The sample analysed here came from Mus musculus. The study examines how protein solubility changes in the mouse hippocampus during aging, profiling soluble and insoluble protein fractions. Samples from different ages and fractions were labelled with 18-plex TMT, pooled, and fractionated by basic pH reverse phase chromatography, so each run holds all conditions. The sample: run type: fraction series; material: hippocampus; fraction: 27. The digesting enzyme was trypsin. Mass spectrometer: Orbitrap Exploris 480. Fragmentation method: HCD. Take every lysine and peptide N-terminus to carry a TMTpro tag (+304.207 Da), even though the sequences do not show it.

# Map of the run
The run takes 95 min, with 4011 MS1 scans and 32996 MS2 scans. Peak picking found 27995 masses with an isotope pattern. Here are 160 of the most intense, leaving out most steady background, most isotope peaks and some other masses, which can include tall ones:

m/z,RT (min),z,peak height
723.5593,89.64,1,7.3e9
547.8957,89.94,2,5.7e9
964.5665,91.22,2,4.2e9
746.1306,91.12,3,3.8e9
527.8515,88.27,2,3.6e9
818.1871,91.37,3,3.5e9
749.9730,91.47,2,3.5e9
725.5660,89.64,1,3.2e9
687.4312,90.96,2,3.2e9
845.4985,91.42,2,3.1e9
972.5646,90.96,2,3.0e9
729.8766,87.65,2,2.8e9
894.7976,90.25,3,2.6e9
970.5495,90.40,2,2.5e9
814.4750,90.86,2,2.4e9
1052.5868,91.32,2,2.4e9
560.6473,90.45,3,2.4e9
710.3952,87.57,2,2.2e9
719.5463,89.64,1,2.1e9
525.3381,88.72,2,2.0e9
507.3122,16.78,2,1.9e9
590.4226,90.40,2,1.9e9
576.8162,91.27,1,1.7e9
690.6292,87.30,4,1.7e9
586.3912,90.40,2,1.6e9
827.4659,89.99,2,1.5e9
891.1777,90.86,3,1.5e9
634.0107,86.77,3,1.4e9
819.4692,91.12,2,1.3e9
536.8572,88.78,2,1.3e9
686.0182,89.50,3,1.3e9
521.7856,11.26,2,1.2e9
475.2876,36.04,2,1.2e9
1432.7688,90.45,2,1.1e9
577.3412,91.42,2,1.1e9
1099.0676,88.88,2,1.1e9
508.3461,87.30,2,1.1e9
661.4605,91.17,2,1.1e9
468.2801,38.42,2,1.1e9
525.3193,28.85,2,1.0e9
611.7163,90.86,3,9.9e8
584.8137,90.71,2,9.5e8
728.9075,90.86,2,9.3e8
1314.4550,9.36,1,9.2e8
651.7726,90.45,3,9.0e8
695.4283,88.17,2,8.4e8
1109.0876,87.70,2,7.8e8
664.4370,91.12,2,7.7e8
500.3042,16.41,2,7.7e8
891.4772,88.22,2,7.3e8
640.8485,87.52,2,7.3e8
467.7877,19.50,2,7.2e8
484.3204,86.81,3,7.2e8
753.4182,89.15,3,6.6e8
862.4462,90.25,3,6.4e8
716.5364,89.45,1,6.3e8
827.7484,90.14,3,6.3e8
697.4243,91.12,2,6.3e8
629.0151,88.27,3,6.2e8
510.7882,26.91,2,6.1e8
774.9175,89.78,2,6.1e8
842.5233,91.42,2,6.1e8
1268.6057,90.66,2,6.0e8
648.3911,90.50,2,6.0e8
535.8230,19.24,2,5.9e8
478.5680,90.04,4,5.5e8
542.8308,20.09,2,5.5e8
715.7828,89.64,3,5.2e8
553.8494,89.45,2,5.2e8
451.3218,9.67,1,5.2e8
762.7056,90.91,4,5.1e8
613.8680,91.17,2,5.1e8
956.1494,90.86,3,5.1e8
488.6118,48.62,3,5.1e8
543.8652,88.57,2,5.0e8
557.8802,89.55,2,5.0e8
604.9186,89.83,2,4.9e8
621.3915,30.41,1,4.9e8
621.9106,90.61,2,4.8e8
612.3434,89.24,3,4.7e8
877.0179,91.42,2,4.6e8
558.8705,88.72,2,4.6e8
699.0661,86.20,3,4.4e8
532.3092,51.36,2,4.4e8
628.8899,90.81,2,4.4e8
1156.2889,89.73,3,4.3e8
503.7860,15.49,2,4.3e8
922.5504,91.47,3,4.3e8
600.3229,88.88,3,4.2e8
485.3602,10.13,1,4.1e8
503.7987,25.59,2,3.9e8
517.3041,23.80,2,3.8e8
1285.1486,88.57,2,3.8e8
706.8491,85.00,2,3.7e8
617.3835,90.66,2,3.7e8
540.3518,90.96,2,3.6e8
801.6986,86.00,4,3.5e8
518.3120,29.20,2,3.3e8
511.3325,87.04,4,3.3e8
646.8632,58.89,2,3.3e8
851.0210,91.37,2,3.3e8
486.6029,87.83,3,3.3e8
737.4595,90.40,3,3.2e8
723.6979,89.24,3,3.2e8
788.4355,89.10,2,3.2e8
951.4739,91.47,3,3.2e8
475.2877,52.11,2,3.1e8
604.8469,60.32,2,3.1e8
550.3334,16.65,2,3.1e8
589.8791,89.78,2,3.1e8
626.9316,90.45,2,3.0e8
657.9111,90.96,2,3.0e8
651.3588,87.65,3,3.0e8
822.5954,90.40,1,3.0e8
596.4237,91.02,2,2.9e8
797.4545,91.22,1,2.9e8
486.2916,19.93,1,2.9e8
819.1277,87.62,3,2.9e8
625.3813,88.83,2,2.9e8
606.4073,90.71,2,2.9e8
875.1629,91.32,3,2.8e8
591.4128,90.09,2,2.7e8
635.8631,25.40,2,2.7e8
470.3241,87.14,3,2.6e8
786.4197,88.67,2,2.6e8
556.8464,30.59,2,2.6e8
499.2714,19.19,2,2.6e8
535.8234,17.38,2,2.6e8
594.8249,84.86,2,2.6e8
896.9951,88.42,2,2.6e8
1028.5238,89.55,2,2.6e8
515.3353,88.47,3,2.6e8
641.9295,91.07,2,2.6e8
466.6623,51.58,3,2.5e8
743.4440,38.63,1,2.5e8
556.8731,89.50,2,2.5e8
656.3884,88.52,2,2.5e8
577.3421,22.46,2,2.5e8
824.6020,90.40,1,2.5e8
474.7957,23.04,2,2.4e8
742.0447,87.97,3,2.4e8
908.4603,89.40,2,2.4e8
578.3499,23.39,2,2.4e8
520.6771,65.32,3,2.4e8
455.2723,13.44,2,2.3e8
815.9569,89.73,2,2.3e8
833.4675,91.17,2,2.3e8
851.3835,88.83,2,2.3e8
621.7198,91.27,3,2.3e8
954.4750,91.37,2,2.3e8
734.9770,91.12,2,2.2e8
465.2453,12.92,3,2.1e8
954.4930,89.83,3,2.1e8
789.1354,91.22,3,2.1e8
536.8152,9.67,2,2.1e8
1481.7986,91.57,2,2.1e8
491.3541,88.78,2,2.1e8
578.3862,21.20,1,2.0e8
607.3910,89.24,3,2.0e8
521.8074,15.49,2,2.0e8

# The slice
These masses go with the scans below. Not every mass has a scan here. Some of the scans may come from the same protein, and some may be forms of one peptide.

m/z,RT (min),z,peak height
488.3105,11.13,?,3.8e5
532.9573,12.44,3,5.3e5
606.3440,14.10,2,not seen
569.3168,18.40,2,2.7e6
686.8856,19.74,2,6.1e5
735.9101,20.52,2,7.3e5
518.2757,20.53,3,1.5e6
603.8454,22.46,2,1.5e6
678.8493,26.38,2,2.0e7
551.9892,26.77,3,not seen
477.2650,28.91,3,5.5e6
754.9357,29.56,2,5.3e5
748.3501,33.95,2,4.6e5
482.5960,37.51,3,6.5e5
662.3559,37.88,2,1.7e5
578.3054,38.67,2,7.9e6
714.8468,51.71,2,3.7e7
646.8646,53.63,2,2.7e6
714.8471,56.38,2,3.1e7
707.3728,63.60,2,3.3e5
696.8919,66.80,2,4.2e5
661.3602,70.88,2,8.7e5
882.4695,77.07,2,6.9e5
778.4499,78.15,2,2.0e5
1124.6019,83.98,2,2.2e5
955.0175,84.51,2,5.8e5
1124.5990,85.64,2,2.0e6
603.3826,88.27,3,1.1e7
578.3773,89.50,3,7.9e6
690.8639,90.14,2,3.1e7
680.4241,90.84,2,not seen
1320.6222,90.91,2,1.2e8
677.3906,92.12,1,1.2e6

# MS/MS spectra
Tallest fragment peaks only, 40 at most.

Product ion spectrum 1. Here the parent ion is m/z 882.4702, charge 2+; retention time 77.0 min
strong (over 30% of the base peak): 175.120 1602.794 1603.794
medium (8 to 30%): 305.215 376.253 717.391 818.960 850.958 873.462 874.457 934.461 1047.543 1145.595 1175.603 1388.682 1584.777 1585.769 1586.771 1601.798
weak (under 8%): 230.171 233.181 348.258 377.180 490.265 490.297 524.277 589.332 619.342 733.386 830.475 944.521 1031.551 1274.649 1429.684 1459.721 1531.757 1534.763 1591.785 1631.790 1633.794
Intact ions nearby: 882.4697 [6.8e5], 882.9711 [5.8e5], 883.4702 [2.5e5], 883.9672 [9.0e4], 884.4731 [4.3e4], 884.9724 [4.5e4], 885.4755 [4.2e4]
Proposed peptide: ANENSNIQVLSDR [very high, 99%]
Source protein: Pre-mRNA 3'-end-processing factor FIP1 (Fip1l1, Q9D824)
Assigned peaks: {"175.120": "y1+", "305.215": "tag ion", "348.258": "a1+", "376.253": "b1+", "377.180": "y3+", "490.265": "y4+", "490.297": "b2+", "589.332": "y5+", "619.342": "b3+", "717.391": "y6+", "733.386": "b4+", "830.475": "y7+", "873.462": "precursor-H2O++", "934.461": "b6+", "944.521": "y8+", "1031.551": "y9+", "1047.543": "b7+", "1145.595": "y10+", "1175.603": "b8+", "1388.682": "y12+"}

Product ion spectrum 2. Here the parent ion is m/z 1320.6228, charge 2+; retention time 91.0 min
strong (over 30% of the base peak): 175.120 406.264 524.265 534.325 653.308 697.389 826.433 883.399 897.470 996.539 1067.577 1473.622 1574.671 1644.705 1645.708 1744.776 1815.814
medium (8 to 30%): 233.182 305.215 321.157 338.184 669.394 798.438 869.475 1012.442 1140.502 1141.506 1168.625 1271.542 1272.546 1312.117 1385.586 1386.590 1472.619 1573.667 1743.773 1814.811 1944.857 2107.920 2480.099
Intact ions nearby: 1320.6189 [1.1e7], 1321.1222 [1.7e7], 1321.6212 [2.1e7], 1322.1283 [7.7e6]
Proposed peptide: TQYEAVATSNMQETEEWYR [very high, 99%]
Source protein: Glial fibrillary acidic protein (Gfap, P03995)
Assigned peaks: {"175.120": "y1+", "305.215": "tag ion", "321.157": "y2-NH3+", "338.184": "y2+", "406.264": "b1+", "524.265": "y3+", "534.325": "b2+", "653.308": "y4+", "669.394": "a3+", "697.389": "b3+", "798.438": "a4+", "826.433": "b4+", "869.475": "a5+", "883.399": "y6+", "897.470": "b5+", "996.539": "b6+", "1012.442": "y7+", "1067.577": "b7+", "1140.502": "y8+", "1141.506": "y8+ 13C", "1168.625": "b8+", "1271.542": "y9+", "1272.546": "y9+ 13C", "1312.117": "precursor-NH3++", "1385.586": "y10+", "1386.590": "y10+ 13C", "1472.619": "y11+", "1473.622": "y11+ 13C", "1573.667": "y12+", "1574.671": "y12+ 13C", "1644.705": "y13+", "1743.773": "y14+", "1814.811": "y15+"}

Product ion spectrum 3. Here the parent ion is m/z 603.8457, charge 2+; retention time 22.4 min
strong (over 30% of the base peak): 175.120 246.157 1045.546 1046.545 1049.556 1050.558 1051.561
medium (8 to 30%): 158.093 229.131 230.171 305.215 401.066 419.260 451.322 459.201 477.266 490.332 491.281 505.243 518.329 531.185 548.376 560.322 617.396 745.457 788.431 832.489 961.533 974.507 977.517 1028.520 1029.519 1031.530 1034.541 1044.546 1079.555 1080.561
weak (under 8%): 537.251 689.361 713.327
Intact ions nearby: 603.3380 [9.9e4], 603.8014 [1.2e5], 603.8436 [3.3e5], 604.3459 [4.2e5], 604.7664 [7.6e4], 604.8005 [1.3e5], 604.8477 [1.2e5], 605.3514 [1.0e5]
Proposed peptide: NVVQSEAR [very high, 99%]
Source protein: eEF1A lysine and N-terminal methyltransferase (Mettl13, Q91YR5)
Assigned peaks: {"158.093": "y1-NH3+", "175.120": "y1+", "229.131": "y2-NH3+", "246.157": "y2+", "305.215": "tag ion", "419.260": "b1+", "490.332": "a2+", "518.329": "b2+", "617.396": "b3+", "689.361": "y6+", "745.457": "b4+", "788.431": "y7+", "832.489": "b5+", "961.533": "b6+"}

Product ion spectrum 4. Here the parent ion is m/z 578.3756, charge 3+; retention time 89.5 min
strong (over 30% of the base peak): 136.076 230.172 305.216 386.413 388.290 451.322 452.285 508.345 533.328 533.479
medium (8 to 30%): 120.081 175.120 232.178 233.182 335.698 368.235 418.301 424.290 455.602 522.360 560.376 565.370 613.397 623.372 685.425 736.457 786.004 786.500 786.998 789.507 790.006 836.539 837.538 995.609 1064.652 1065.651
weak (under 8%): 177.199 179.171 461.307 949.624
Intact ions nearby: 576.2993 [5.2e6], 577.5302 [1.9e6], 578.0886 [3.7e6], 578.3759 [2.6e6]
Proposed peptide: FIKIDGK [high, 90%]
Source protein: Small ribosomal subunit protein eS4 (Rps4x, P62702)
Assigned peaks: {"120.081": "imm(F)", "305.216": "tag ion", "424.290": "a1+", "451.322": "y1+", "452.285": "b1+", "508.345": "y2+", "565.370": "b2+", "613.397": "b5++", "623.372": "y3+", "736.457": "y4+"}

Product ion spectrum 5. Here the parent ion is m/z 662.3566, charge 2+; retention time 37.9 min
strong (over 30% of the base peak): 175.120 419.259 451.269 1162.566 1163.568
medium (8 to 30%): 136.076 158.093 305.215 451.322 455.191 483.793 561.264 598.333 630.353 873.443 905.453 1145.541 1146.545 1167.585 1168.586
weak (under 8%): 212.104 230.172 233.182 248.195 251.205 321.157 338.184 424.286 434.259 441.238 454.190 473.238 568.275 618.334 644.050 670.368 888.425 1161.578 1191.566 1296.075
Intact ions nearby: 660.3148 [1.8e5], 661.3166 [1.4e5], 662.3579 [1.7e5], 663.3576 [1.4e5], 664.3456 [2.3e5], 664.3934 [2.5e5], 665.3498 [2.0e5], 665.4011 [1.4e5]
Proposed peptide: NPNQDIYR [very high, 98%]
Source protein: Peptidyl-prolyl cis-trans isomerase-like 4 (Ppil4, Q9CXG3)
Assigned peaks: {"136.076": "imm(Y)", "158.093": "y1-NH3+", "175.120": "y1+", "305.215": "tag ion", "321.157": "y2-NH3+", "338.184": "y2+", "419.259": "b1+", "451.269": "y3+", "455.191": "int. PNQD", "568.275": "int. PNQDI", "630.353": "b3+", "873.443": "b5+", "888.425": "y7-NH3+", "905.453": "y7+"}

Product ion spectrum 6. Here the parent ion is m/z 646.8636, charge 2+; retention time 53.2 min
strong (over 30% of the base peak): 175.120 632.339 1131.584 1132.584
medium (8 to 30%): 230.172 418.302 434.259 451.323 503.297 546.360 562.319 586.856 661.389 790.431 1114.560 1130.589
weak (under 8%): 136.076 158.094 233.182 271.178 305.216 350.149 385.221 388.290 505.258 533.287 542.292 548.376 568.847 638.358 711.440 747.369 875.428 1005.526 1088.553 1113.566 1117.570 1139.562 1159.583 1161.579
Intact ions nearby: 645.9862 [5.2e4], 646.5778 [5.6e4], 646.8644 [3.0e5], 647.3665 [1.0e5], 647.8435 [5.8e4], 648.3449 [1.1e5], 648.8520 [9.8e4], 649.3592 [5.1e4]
Proposed peptide: LQDETNLR [very high, 99%]
Source protein: Glial fibrillary acidic protein (Gfap, P03995)
Assigned peaks: {"158.094": "y1-NH3+", "175.120": "y1+", "271.178": "y2-NH3+", "305.216": "tag ion", "385.221": "y3-NH3+", "418.302": "b1+", "503.297": "y4+", "546.360": "b2+", "632.339": "y5+", "661.389": "b3+", "747.369": "y6+", "790.431": "b4+", "875.428": "y7+", "1005.526": "b6+"}

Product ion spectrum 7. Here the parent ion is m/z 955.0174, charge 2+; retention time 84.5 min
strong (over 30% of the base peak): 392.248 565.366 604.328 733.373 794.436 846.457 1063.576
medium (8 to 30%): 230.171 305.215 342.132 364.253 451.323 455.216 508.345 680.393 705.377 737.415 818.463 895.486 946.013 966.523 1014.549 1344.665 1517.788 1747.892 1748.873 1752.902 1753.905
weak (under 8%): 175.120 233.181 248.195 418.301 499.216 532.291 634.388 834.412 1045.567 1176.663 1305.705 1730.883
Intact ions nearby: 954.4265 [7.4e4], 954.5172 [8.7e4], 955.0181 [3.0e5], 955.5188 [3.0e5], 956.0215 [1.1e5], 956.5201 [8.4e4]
Proposed peptide: SPDELPATGGDGGK [very high, 99%]
Source protein: Protein diaphanous homolog 1 (Diaph1, O08808)
Assigned peaks: {"305.215": "tag ion", "342.132": "int. PDE", "364.253": "a1+", "392.248": "b1+", "451.323": "y1+", "455.216": "int. PDEL", "499.216": "int. PATGGD", "508.345": "y2+", "532.291": "y9++", "565.366": "y3+", "604.328": "b3+", "680.393": "y4+", "705.377": "a4+", "733.373": "b4+", "737.415": "y5+", "794.436": "y6+", "818.463": "a5+", "846.457": "b5+", "895.486": "y7+", "946.013": "precursor-H2O++", "966.523": "y8+", "1014.549": "b7+", "1045.567": "y9-H2O+", "1063.576": "y9+", "1176.663": "y10+", "1305.705": "y11+", "1344.665": "b11+", "1517.788": "y13+"}

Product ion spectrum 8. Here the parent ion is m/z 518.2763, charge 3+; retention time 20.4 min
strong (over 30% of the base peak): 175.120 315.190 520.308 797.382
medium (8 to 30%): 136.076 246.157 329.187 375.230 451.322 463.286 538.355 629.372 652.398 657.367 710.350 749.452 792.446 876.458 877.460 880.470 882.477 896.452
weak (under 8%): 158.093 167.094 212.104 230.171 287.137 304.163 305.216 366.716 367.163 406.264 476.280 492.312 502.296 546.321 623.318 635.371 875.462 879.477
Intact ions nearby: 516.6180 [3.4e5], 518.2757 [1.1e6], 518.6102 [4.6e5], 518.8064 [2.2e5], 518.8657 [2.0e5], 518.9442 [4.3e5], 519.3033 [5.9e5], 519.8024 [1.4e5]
Proposed peptide: GTGHVSSGYVER [very high, 99%]
Source protein: Serine/threonine-protein phosphatase 4 regulatory subunit 3A (Ppp4r3a, Q6P2K6)
Assigned peaks: {"136.076": "imm(Y)", "158.093": "y1-NH3+", "175.120": "y1+", "287.137": "y2-NH3+", "304.163": "y2+", "305.216": "tag ion", "329.187": "b4++", "463.286": "b2+", "492.312": "a3+", "502.296": "b3-H2O+", "520.308": "b3+", "623.318": "y5+", "629.372": "a4+", "657.367": "b4+", "710.350": "y6+", "797.382": "y7+", "896.452": "y8+"}

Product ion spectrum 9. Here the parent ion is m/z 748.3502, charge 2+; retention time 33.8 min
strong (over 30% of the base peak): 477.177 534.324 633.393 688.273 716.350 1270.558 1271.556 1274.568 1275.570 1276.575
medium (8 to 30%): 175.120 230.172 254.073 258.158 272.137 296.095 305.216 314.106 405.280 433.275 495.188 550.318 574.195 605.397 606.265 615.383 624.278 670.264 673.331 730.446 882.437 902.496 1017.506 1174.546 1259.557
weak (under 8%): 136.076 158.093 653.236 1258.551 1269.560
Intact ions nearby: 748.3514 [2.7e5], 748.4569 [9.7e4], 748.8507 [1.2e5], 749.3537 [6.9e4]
Proposed peptide: SGTMNSYEM(ox)R [high, 85%]
Source protein: Calpain-2 catalytic subunit (Capn2, O08529)
Assigned peaks: {"136.076": "imm(Y)", "158.093": "y1-NH3+", "175.120": "y1+", "258.158": "y2-CH4SO+", "305.216": "tag ion", "550.318": "b3+", "716.350": "precursor-CH4SO++", "882.437": "b6+", "1174.546": "b8+"}

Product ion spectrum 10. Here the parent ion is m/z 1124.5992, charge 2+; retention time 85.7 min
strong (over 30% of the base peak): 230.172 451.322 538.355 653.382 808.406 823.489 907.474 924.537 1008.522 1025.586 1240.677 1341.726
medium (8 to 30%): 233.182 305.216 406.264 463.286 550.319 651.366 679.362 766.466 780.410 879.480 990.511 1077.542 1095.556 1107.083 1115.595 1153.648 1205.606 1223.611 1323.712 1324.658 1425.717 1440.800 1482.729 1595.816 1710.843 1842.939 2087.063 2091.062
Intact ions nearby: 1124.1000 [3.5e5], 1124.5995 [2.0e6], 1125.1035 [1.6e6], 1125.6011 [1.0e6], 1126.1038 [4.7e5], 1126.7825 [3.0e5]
Proposed peptide: TGSEEVTSQTTGIDSK [very high, 99%]
Source protein: Uncharacterized protein (1810009N02Rik, Q9D927)
Assigned peaks: {"305.216": "tag ion", "406.264": "b1+", "451.322": "y1+", "463.286": "b2+", "538.355": "y2+", "550.319": "b3+", "651.366": "a4+", "653.382": "y3+", "679.362": "b4+", "766.466": "y4+", "780.410": "a5+", "808.406": "b5+", "823.489": "y5+", "879.480": "a6+", "907.474": "b6+", "924.537": "y6+", "990.511": "b7-H2O+", "1008.522": "b7+", "1025.586": "y7+", "1077.542": "b8-H2O+", "1095.556": "b8+", "1115.595": "precursor-H2O++", "1153.648": "y8+", "1205.606": "b9-H2O+", "1223.611": "b9+", "1240.677": "y9+", "1323.712": "y10-H2O+", "1324.658": "b10+", "1341.726": "y10+", "1425.717": "b11+", "1440.800": "y11+", "1482.729": "b12+", "1595.816": "b13+", "1710.843": "b14+", "1842.939": "y15+"}

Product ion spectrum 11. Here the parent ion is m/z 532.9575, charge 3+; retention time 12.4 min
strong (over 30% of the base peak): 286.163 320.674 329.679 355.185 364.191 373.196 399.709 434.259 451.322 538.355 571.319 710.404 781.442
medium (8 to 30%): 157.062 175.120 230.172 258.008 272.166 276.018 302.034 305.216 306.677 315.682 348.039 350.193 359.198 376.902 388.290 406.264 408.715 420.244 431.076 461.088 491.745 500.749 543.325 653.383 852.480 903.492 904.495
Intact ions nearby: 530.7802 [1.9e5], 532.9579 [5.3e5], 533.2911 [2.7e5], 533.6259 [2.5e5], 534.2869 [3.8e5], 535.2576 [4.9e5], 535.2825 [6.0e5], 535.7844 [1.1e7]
Proposed peptide: EHSSAAGDSK [very high, 99%]
Source protein: von Willebrand factor A domain-containing protein 5B1 (Vwa5b1, A9Z1V5)
Assigned peaks: {"286.163": "b2++", "305.216": "tag ion", "320.674": "b3-H2O++", "329.679": "b3++", "364.191": "b4-H2O++", "373.196": "b4++", "399.709": "b5-H2O++", "406.264": "a1+", "408.715": "b5++", "434.259": "b1+", "451.322": "y1+", "538.355": "y2+", "543.325": "a2+", "571.319": "b2+", "653.383": "y3+", "710.404": "y4+", "781.442": "y5+", "852.480": "y6+"}

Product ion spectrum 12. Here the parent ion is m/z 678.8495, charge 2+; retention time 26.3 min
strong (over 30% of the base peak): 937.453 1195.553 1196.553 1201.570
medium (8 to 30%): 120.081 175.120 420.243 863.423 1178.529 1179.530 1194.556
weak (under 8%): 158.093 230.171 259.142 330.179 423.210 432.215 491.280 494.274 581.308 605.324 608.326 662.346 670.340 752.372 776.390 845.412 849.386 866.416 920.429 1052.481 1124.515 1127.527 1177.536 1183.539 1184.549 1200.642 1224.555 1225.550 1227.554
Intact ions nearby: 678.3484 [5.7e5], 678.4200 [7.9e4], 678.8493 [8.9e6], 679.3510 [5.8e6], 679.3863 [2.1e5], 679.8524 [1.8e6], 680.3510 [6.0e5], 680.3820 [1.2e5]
Proposed peptide: DANGNSFATR [very high, 99%]
Source protein: Small ribosomal subunit protein eS4 (Rps4x, P62702)
Assigned peaks: {"120.081": "imm(F)", "158.093": "y1-NH3+", "175.120": "y1+", "259.142": "y2-NH3+", "330.179": "y3-NH3+", "420.243": "b1+", "491.280": "b2+", "494.274": "y4+", "581.308": "y5+", "605.324": "b3+", "662.346": "b4+", "670.340": "precursor-NH3++", "752.372": "y7+", "776.390": "b5+", "845.412": "b6-H2O+", "849.386": "y8-NH3+", "863.423": "b6+", "866.416": "y8+", "920.429": "y9-NH3+", "937.453": "y9+"}

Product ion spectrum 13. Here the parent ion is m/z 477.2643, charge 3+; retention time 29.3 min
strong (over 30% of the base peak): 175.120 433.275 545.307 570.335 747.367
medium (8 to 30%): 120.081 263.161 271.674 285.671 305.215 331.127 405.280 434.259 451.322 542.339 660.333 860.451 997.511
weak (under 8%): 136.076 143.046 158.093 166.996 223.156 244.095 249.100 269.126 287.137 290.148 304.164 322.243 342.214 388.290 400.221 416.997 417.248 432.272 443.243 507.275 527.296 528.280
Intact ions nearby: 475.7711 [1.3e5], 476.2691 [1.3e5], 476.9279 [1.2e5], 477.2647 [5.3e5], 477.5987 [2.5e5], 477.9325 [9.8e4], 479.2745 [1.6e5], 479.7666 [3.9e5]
Proposed peptide: QHISDQLER [very high, 99%]
Source protein: Protein unc-80 homolog (Unc80, Q8BLN6)
Assigned peaks: {"158.093": "y1-NH3+", "175.120": "y1+", "244.095": "int. DQ", "285.671": "b2++", "287.137": "y2-NH3+", "304.164": "y2+", "305.215": "tag ion", "331.127": "int. SDQ", "342.214": "b3++", "400.221": "y3-NH3+", "405.280": "a1+", "417.248": "y3+", "433.275": "b1+", "443.243": "b5++", "507.275": "b6++", "527.296": "y4-H2O+", "528.280": "y4-NH3+", "542.339": "a2+", "545.307": "y4+", "570.335": "b2+", "660.333": "y5+", "747.367": "y6+", "860.451": "y7+", "997.511": "y8+"}

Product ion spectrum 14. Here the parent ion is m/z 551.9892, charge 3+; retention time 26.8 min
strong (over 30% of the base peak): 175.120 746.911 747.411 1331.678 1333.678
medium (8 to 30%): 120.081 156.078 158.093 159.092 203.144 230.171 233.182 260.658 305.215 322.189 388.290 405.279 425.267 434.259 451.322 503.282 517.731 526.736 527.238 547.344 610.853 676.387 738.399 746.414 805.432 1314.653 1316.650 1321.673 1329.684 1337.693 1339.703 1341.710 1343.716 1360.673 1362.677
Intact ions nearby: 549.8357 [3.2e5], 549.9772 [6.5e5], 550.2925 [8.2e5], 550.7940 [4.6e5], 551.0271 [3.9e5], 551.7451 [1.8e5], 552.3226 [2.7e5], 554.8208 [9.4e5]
Proposed peptide: EIEENQKR [very high, 99%]
Source protein: Structural maintenance of chromosomes protein 1A (Smc1a, Q9CU62)
Assigned peaks: {"158.093": "y1-NH3+", "175.120": "y1+", "305.215": "tag ion", "425.267": "y4++", "434.259": "b1+", "547.344": "b2+", "610.853": "y7++", "676.387": "b3+", "805.432": "b4+"}

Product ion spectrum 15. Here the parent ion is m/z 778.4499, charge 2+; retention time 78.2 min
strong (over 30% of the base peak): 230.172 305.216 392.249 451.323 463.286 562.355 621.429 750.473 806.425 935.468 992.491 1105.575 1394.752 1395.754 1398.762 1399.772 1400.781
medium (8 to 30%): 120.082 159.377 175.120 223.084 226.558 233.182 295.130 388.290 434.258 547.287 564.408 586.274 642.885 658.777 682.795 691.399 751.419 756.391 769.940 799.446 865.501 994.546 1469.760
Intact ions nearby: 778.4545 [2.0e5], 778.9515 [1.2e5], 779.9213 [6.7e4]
Proposed peptide: SAVEDEGLK [very high, 99%]
Source protein: Heat shock 70 kDa protein 1A (Hspa1a, Q61696) (or a close relative)
Assigned peaks: {"305.216": "tag ion", "392.249": "b1+", "451.323": "y1+", "463.286": "b2+", "562.355": "b3+", "564.408": "y2+", "621.429": "y3+", "691.399": "b4+", "750.473": "y4+", "769.940": "precursor-NH3++", "806.425": "b5+", "865.501": "y5+", "935.468": "b6+", "992.491": "b7+", "994.546": "y6+", "1105.575": "b8+"}

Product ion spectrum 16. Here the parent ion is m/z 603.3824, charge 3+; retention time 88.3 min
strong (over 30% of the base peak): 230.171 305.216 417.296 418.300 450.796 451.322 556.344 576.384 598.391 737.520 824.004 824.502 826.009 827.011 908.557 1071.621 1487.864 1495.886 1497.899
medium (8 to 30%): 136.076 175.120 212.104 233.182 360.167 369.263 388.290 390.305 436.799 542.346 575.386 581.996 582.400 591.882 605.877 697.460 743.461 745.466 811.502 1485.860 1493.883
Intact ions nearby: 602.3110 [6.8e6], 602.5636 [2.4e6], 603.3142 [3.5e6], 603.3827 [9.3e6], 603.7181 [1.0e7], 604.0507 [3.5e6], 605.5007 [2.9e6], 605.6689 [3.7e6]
Proposed peptide: KYPNVFK [very high, 99%]
Source protein: S-adenosylhomocysteine hydrolase-like protein 1 (Ahcyl1, Q80SW1)
Assigned peaks: {"136.076": "imm(Y)", "305.216": "tag ion", "369.263": "b1++", "450.796": "b2++", "451.322": "y1+", "556.344": "b4++", "598.391": "y2+", "605.877": "b5++", "697.460": "y3+", "737.520": "b1+", "811.502": "y4+", "908.557": "y5+", "1071.621": "y6+"}

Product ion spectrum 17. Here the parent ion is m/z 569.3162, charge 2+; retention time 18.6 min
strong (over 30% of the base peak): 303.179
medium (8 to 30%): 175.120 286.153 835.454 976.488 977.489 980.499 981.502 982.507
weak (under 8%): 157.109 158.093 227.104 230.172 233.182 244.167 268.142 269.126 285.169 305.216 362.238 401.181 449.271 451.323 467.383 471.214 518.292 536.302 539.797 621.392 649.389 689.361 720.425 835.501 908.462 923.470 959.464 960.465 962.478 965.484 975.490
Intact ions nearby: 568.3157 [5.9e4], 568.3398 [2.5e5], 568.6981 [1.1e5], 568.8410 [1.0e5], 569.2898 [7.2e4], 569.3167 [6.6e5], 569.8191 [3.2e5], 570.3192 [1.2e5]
Proposed peptide: GSSLADQR [very high, 99%]
Source protein: Target of Myb1 membrane trafficking protein (Tom1, O88746)
Assigned peaks: {"157.109": "y1-H2O+", "158.093": "y1-NH3+", "175.120": "y1+", "285.169": "y2-H2O+", "286.153": "y2-NH3+", "303.179": "y2+", "305.216": "tag ion", "362.238": "b1+", "401.181": "y3-NH3+", "449.271": "b2+", "518.292": "b3-H2O+", "536.302": "b3+", "621.392": "a4+", "649.389": "b4+", "689.361": "y6+", "720.425": "b5+", "835.454": "b6+"}

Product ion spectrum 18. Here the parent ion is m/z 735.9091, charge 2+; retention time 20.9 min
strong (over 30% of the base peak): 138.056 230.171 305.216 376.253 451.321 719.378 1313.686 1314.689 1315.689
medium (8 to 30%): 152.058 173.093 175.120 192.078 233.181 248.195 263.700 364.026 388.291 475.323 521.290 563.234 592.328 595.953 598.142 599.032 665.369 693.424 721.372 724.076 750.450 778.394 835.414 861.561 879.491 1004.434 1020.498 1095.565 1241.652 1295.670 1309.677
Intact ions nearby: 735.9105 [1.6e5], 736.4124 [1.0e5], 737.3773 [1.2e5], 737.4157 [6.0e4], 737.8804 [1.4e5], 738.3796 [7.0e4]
Proposed peptide: ASEEGGGQK [very high, 99%]
Source protein: Golgi membrane protein 1 (Golm1, Q91XA2)
Assigned peaks: {"305.216": "tag ion", "376.253": "b1+", "451.321": "y1+", "592.328": "b3+", "693.424": "y4+", "721.372": "b4+", "750.450": "y5+", "778.394": "b5+", "835.414": "b6+", "879.491": "y6+", "1020.498": "b8+", "1095.565": "y8+"}

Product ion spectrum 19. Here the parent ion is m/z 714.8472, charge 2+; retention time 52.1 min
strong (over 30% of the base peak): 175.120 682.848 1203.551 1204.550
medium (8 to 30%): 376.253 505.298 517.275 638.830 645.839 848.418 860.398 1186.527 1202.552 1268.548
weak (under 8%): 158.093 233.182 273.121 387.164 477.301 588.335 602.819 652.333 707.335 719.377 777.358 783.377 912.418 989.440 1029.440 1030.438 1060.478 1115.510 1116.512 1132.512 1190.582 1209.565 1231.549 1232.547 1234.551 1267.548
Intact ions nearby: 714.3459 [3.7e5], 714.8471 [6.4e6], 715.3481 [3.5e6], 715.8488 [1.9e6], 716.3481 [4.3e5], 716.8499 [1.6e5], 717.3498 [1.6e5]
Proposed peptide: AEM(ox)MELNDR [very high, 99%]
Source protein: Glial fibrillary acidic protein (Gfap, P03995)
Assigned peaks: {"158.093": "y1-NH3+", "175.120": "y1+", "273.121": "y2-NH3+", "376.253": "b1+", "387.164": "y3-NH3+", "477.301": "a2+", "505.298": "b2+", "517.275": "y4+", "588.335": "b3-CH4SO+", "652.333": "b3+", "682.848": "precursor-CH4SO++", "719.377": "b4-CH4SO+", "777.358": "y6+", "783.377": "b4+", "848.418": "b5-CH4SO+", "860.398": "y7-CH4SO+", "912.418": "b5+", "989.440": "y8-CH4SO+", "1190.582": "b8-CH4SO+"}

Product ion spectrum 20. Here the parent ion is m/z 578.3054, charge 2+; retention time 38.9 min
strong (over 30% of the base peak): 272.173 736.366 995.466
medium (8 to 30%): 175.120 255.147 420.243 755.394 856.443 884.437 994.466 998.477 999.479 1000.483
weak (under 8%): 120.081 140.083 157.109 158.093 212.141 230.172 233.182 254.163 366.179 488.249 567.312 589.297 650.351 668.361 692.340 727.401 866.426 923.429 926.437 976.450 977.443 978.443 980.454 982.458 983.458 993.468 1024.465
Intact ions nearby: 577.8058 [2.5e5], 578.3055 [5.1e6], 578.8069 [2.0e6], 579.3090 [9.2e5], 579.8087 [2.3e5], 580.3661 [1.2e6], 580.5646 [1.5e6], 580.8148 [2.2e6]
Proposed peptide: DFTSEPR [very high, 99%]
Source protein: Eukaryotic translation initiation factor 2 subunit 3, X-linked (Eif2s3x, Q9Z0N1) (or a close relative)
Assigned peaks: {"120.081": "imm(F)", "157.109": "y1-H2O+", "158.093": "y1-NH3+", "175.120": "y1+", "254.163": "y2-H2O+", "255.147": "y2-NH3+", "272.173": "y2+", "420.243": "b1+", "488.249": "y4+", "567.312": "b2+", "589.297": "y5+", "650.351": "b3-H2O+", "668.361": "b3+", "727.401": "a4+", "736.366": "y6+", "755.394": "b4+", "856.443": "a5+", "866.426": "b5-H2O+", "884.437": "b5+"}

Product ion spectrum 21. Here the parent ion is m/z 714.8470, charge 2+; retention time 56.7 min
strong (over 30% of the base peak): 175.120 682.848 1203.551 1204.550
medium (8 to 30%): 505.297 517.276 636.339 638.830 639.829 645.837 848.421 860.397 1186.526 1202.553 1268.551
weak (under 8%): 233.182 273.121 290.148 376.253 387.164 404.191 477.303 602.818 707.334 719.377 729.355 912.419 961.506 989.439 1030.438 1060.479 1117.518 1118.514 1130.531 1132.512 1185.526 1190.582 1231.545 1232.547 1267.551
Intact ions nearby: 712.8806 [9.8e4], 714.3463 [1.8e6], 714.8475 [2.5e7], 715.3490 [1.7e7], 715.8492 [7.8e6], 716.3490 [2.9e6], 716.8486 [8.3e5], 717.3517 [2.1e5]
Same precursor as scan 19, but 5 min later. A modification may sit on another residue here, which would move the fragments between the two sites. Shared peaks include that scan's b1+, b2+, b5+, y1+ and y4+.
Proposed peptide: AEMM(ox)ELNDR [high, 95%]
Source protein: Glial fibrillary acidic protein (Gfap, P03995)
Assigned peaks: {"175.120": "y1+", "273.121": "y2-NH3+", "290.148": "y2+", "376.253": "b1+", "387.164": "y3-NH3+", "404.191": "y3+", "477.303": "a2+", "505.297": "b2+", "517.276": "y4+", "636.339": "b3+", "682.848": "precursor-CH4SO++", "719.377": "b4-CH4SO+", "729.355": "y6-CH4SO+", "848.421": "b5-CH4SO+", "860.397": "y7-CH4SO+", "912.419": "b5+", "961.506": "b6-CH4SO+", "989.439": "y8-CH4SO+", "1190.582": "b8-CH4SO+"}

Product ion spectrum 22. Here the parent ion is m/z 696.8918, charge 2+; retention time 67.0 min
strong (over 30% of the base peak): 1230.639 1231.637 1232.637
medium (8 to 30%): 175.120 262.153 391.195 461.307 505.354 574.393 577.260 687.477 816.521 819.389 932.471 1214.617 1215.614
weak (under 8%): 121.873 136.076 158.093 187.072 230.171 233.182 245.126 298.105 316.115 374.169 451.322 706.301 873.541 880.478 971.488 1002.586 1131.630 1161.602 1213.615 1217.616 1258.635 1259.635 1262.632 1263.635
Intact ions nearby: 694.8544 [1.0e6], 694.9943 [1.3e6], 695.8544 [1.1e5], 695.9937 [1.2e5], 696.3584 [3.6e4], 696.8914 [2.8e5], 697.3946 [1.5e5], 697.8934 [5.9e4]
Proposed peptide: RLLEGEESR [high, 90%]
Assigned peaks: {"158.093": "y1-NH3+", "175.120": "y1+", "245.126": "y2-NH3+", "262.153": "y2+", "298.105": "int. EGE-H2O", "316.115": "int. EGE", "374.169": "y3-NH3+", "391.195": "y3+", "461.307": "b1+", "574.393": "b2+", "577.260": "y5+", "687.477": "b3+", "706.301": "y6+", "816.521": "b4+", "819.389": "y7+", "873.541": "b5+", "932.471": "y8+", "1002.586": "b6+", "1131.630": "b7+"}

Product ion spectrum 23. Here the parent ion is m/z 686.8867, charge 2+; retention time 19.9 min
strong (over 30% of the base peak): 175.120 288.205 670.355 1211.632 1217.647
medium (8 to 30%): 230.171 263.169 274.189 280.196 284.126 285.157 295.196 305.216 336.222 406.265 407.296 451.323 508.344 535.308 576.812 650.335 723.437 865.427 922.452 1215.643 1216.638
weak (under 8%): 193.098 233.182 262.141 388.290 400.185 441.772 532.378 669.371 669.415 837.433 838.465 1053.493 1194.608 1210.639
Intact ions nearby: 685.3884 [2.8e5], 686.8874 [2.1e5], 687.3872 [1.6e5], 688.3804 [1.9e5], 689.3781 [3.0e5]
Proposed peptide: TEDSQGK [very high, 98%]
Source protein: Kinase D-interacting substrate of 220 kDa (Kidins220, E9Q9B7)
Assigned peaks: {"305.216": "tag ion", "406.265": "b1+", "451.323": "y1+", "508.344": "y2+", "535.308": "b2+", "650.335": "b3+", "723.437": "y4+", "837.433": "a5+", "838.465": "y5+", "865.427": "b5+", "922.452": "b6+"}

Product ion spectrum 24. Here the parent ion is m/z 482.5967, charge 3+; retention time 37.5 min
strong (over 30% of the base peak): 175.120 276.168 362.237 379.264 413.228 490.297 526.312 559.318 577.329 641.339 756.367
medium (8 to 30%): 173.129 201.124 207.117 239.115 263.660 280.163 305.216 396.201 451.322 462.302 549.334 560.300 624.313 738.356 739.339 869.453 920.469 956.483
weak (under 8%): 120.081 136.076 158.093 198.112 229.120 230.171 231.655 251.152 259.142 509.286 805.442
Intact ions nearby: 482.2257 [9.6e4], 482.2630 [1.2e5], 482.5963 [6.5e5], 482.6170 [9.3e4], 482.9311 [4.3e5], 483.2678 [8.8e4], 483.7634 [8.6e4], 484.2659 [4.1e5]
Proposed peptide: GQSLDDLHTR [very high, 99%]
Source protein: Golgin subfamily A member 3 (Golga3, P55937)
Assigned peaks: {"158.093": "y1-NH3+", "173.129": "int. SL-CO", "175.120": "y1+", "198.112": "y3-H2O++", "201.124": "int. SL", "207.117": "y3++", "229.120": "int. LD", "239.115": "int. HT", "251.152": "int. LH", "259.142": "y2-NH3+", "263.660": "y4++", "276.168": "y2+", "305.216": "tag ion", "362.237": "b1+", "396.201": "y3-NH3+", "413.228": "y3+", "462.302": "a2+", "490.297": "b2+", "509.286": "y4-NH3+", "526.312": "y4+", "549.334": "a3+", "559.318": "b3-H2O+", "560.300": "b3-NH3+", "577.329": "b3+", "624.313": "y5-NH3+", "641.339": "y5+", "738.356": "y6-H2O+", "739.339": "y6-NH3+", "756.367": "y6+", "805.442": "b5+", "869.453": "y7+", "920.469": "b6+", "956.483": "y8+"}

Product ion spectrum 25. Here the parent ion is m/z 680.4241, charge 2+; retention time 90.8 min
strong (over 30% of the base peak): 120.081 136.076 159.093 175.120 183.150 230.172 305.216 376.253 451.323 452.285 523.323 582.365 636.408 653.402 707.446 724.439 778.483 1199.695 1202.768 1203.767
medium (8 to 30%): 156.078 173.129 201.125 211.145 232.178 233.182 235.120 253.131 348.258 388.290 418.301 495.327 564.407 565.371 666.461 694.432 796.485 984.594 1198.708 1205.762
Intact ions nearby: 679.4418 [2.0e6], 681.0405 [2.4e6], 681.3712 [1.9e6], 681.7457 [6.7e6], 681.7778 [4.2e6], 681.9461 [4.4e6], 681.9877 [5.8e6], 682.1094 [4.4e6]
Proposed peptide: AFIAAMK [very high, 99%]
Source protein: sn-1-specific diacylglycerol lipase ABHD11 (Abhd11, Q8K4F5) (or a close relative)
Assigned peaks: {"120.081": "imm(F)", "305.216": "tag ion", "348.258": "a1+", "376.253": "b1+", "451.323": "y1+", "495.327": "a2+", "523.323": "b2+", "582.365": "y2+", "636.408": "b3+", "653.402": "y3+", "707.446": "b4+", "724.439": "y4+", "778.483": "b5+", "984.594": "y6+"}

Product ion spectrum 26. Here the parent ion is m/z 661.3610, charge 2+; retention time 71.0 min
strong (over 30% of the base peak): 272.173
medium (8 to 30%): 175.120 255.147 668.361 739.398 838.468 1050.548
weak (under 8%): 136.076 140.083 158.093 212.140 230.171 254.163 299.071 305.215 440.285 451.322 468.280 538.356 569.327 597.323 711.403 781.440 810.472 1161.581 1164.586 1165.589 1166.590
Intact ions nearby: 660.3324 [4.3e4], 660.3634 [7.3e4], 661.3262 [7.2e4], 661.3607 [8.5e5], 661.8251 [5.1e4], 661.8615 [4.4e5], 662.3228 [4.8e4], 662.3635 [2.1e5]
Proposed peptide: YEAAVPDPR [very high, 99%]
Source protein: Beta-1,4-glucuronyltransferase 1 (B4gat1, Q8BWP8)
Assigned peaks: {"136.076": "imm(Y)", "158.093": "y1-NH3+", "175.120": "y1+", "254.163": "y2-H2O+", "255.147": "y2-NH3+", "272.173": "y2+", "305.215": "tag ion", "440.285": "a1+", "468.280": "b1+", "569.327": "a2+", "597.323": "b2+", "668.361": "b3+", "711.403": "a4+", "739.398": "b4+", "810.472": "a5+", "838.468": "b5+", "1050.548": "b7+"}

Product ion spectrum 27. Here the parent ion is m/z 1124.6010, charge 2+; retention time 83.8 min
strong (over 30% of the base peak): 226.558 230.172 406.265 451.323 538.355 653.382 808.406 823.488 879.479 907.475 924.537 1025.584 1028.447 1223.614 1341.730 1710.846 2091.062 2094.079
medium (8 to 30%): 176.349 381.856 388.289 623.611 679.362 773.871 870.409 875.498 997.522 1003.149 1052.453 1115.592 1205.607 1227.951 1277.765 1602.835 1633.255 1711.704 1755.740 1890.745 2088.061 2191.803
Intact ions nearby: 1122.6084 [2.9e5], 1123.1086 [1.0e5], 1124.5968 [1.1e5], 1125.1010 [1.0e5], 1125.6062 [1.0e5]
The same precursor as scan 10, but 2 min earlier. Recurring here: scan 10's b14+, y1+, y2+, y3+, y5+, y6+, y7+ and y10+.
Proposed peptide: TGSEEVTSQTTGIDSK [very high, 99%]
Source protein: Uncharacterized protein (1810009N02Rik, Q9D927)
Assigned peaks: {"406.265": "b1+", "451.323": "y1+", "538.355": "y2+", "653.382": "y3+", "679.362": "b4+", "808.406": "b5+", "823.488": "y5+", "879.479": "a6+", "907.475": "b6+", "924.537": "y6+", "1025.584": "y7+", "1115.592": "precursor-H2O++", "1205.607": "b9-H2O+", "1223.614": "b9+", "1341.730": "y10+", "1710.846": "b14+"}

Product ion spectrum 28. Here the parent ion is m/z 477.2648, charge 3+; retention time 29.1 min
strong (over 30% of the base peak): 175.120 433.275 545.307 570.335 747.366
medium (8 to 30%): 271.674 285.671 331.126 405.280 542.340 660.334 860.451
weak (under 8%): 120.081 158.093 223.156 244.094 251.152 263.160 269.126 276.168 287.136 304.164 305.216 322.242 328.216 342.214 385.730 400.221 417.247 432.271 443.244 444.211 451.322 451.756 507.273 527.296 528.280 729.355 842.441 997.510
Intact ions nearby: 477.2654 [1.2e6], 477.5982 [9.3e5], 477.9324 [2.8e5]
The same precursor as scan 13 and at about the same time. Shared peaks include scan 13's y1+, y2+, y3+, y4+, y5+, y6+, y7+ and y8+.
Proposed peptide: QHISDQLER [very high, 99%]
Source protein: Protein unc-80 homolog (Unc80, Q8BLN6)
Assigned peaks: {"158.093": "y1-NH3+", "175.120": "y1+", "223.156": "int. HI-CO", "244.094": "int. DQ", "251.152": "int. HI", "285.671": "b2++", "287.136": "y2-NH3+", "304.164": "y2+", "305.216": "tag ion", "331.126": "int. SDQ", "342.214": "b3++", "385.730": "b4++", "400.221": "y3-NH3+", "405.280": "a1+", "417.247": "y3+", "433.275": "b1+", "443.244": "b5++", "444.211": "int. ISDQ", "507.273": "b6++", "527.296": "y4-H2O+", "528.280": "y4-NH3+", "542.340": "a2+", "545.307": "y4+", "570.335": "b2+", "660.334": "y5+", "729.355": "y6-H2O+", "747.366": "y6+", "842.441": "y7-H2O+", "860.451": "y7+", "997.510": "y8+"}

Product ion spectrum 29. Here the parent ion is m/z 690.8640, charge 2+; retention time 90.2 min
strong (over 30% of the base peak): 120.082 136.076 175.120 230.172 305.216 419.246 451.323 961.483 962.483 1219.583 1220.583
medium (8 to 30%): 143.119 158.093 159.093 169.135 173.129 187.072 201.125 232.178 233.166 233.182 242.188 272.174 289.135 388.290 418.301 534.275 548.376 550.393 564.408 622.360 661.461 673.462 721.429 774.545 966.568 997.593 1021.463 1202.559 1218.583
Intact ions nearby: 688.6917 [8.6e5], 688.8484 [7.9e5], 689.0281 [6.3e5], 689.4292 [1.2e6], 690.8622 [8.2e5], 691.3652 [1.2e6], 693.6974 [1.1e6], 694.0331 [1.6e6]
Proposed peptide: DNLAEDIMR [very high, 99%]
Source protein: Vimentin (Vim, P20152)
Assigned peaks: {"158.093": "y1-NH3+", "175.120": "y1+", "289.135": "y2-NH3+", "305.216": "tag ion", "419.246": "y3+", "534.275": "y4+", "961.483": "y8+", "962.483": "b6+"}

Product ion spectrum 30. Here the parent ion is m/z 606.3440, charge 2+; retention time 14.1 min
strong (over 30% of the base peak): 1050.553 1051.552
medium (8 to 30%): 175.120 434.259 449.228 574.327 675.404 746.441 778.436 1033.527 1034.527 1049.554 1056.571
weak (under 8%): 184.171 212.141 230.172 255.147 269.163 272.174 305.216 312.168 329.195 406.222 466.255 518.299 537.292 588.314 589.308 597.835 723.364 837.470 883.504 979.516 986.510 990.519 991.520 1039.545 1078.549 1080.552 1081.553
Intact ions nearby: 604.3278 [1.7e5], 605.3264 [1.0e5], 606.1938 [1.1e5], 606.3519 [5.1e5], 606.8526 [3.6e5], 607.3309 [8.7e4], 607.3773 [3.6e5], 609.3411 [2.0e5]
Proposed peptide: EIQAHGPR [high, 90%]
Source protein: Spectrin beta chain (Sptbn4, Q8VIE5)
Assigned peaks: {"175.120": "y1+", "255.147": "y2-NH3+", "272.174": "y2+", "305.216": "tag ion", "312.168": "y3-NH3+", "329.195": "y3+", "434.259": "b1+", "449.228": "y4-NH3+", "466.255": "y4+", "537.292": "y5+", "597.835": "precursor-NH3++", "675.404": "b3+", "746.441": "b4+", "778.436": "y7+", "883.504": "b5+"}

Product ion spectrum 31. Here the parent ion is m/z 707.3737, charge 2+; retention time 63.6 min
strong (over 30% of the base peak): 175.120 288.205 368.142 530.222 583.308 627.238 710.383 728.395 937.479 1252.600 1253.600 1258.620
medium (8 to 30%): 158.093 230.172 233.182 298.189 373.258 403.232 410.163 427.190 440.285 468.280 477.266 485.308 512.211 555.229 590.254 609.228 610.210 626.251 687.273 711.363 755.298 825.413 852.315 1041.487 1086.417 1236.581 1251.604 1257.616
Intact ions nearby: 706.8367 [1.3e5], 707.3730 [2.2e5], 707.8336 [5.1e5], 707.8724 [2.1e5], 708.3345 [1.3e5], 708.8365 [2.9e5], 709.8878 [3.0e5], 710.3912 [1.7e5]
Proposed peptide: GDFSSNEVVR [high, 90%]
Source protein: FERM domain-containing protein 4A (Frmd4a, Q8BIE6)
Assigned peaks: {"158.093": "y1-NH3+", "175.120": "y1+", "373.258": "y3+", "477.266": "b2+", "711.363": "b4+", "937.479": "y8+", "1041.487": "b7+"}

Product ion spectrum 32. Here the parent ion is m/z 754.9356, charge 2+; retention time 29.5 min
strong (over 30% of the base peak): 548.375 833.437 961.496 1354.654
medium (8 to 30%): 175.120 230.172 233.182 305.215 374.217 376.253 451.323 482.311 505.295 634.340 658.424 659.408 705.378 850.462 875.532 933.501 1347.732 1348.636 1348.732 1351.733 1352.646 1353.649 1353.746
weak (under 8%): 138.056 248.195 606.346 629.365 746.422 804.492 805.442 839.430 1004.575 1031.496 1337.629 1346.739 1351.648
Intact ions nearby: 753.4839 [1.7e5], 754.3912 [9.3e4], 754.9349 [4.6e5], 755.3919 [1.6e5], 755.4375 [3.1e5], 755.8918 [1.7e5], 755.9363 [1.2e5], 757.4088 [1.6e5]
Proposed peptide: AEEAQQPK [very high, 99%]
Source protein: Guanine nucleotide exchange factor VAV3 (Vav3, Q9R0C8)
Assigned peaks: {"305.215": "tag ion", "376.253": "b1+", "451.323": "y1+", "505.295": "b2+", "548.375": "y2+", "606.346": "a3+", "634.340": "b3+", "658.424": "y3-H2O+", "659.408": "y3-NH3+", "705.378": "b4+", "746.422": "precursor-NH3++", "804.492": "y4+", "805.442": "a5+", "833.437": "b5+", "875.532": "y5+", "933.501": "a6+", "961.496": "b6+", "1004.575": "y6+"}

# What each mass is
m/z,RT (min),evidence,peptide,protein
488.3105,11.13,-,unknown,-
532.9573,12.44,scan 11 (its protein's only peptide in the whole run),EHSSAAGDSK,Vwa5b1 (rests on one peptide)
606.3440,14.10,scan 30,EIQAHGPR,Sptbn4
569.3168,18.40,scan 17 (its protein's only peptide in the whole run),GSSLADQR,Tom1 (rests on one peptide)
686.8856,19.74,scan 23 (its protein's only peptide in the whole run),TEDSQGK,Kidins220 (rests on one peptide)
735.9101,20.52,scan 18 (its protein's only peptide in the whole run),ASEEGGGQK,Golm1 (rests on one peptide)
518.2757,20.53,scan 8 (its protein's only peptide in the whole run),GTGHVSSGYVER,Ppp4r3a (rests on one peptide)
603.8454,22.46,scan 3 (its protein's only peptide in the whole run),NVVQSEAR,Mettl13 (rests on one peptide)
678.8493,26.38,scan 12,DANGNSFATR,Rps4x
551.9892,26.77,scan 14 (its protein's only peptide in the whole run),EIEENQKR,Smc1a (rests on one peptide)
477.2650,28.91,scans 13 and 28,QHISDQLER,Unc80
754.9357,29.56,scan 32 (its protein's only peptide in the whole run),AEEAQQPK,Vav3 (rests on one peptide)
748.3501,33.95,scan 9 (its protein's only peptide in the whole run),SGTMNSYEM(ox)R,Capn2 (rests on one peptide)
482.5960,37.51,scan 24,GQSLDDLHTR,Golga3
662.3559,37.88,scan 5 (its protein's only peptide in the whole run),NPNQDIYR,Ppil4 (rests on one peptide)
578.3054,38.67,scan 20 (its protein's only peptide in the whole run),DFTSEPR,Eif2s3x (or a close relative) (rests on one peptide)
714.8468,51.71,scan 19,AEM(ox)MELNDR,Gfap
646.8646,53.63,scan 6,LQDETNLR,Gfap
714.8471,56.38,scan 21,AEMM(ox)ELNDR,Gfap
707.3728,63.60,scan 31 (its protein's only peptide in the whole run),GDFSSNEVVR,Frmd4a (rests on one peptide)
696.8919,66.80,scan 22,RLLEGEESR,-
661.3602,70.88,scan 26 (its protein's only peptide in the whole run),YEAAVPDPR,B4gat1 (rests on one peptide)
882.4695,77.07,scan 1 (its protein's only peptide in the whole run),ANENSNIQVLSDR,Fip1l1 (rests on one peptide)
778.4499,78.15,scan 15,SAVEDEGLK,Hspa1a (or a close relative)
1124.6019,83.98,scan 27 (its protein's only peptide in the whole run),TGSEEVTSQTTGIDSK,Uncharacterized protein (Q9D927) (rests on one peptide)
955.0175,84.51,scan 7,SPDELPATGGDGGK,Diaph1
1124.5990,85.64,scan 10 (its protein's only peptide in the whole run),TGSEEVTSQTTGIDSK,Uncharacterized protein (Q9D927) (rests on one peptide)
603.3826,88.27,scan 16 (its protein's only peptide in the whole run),KYPNVFK,Ahcyl1 (rests on one peptide)
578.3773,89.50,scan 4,FIKIDGK,Rps4x
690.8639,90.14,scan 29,DNLAEDIMR,Vim
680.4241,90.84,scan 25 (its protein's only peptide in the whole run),AFIAAMK,Abhd11 (or a close relative) (rests on one peptide)
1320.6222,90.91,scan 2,TQYEAVATSNMQETEEWYR,Gfap
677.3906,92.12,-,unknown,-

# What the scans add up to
- Scans 2, 6, 19 and 21: 3 peptides of Glial fibrillary acidic protein (Gfap, P03995). These scans cover residues 68-76, 152-159 and 237-255 of its 430 residues.
- Scans 4 and 12: 2 peptides of Small ribosomal subunit protein eS4 (Rps4x, P62702). These scans cover residues 69-75 and 212-221 of its 263 residues.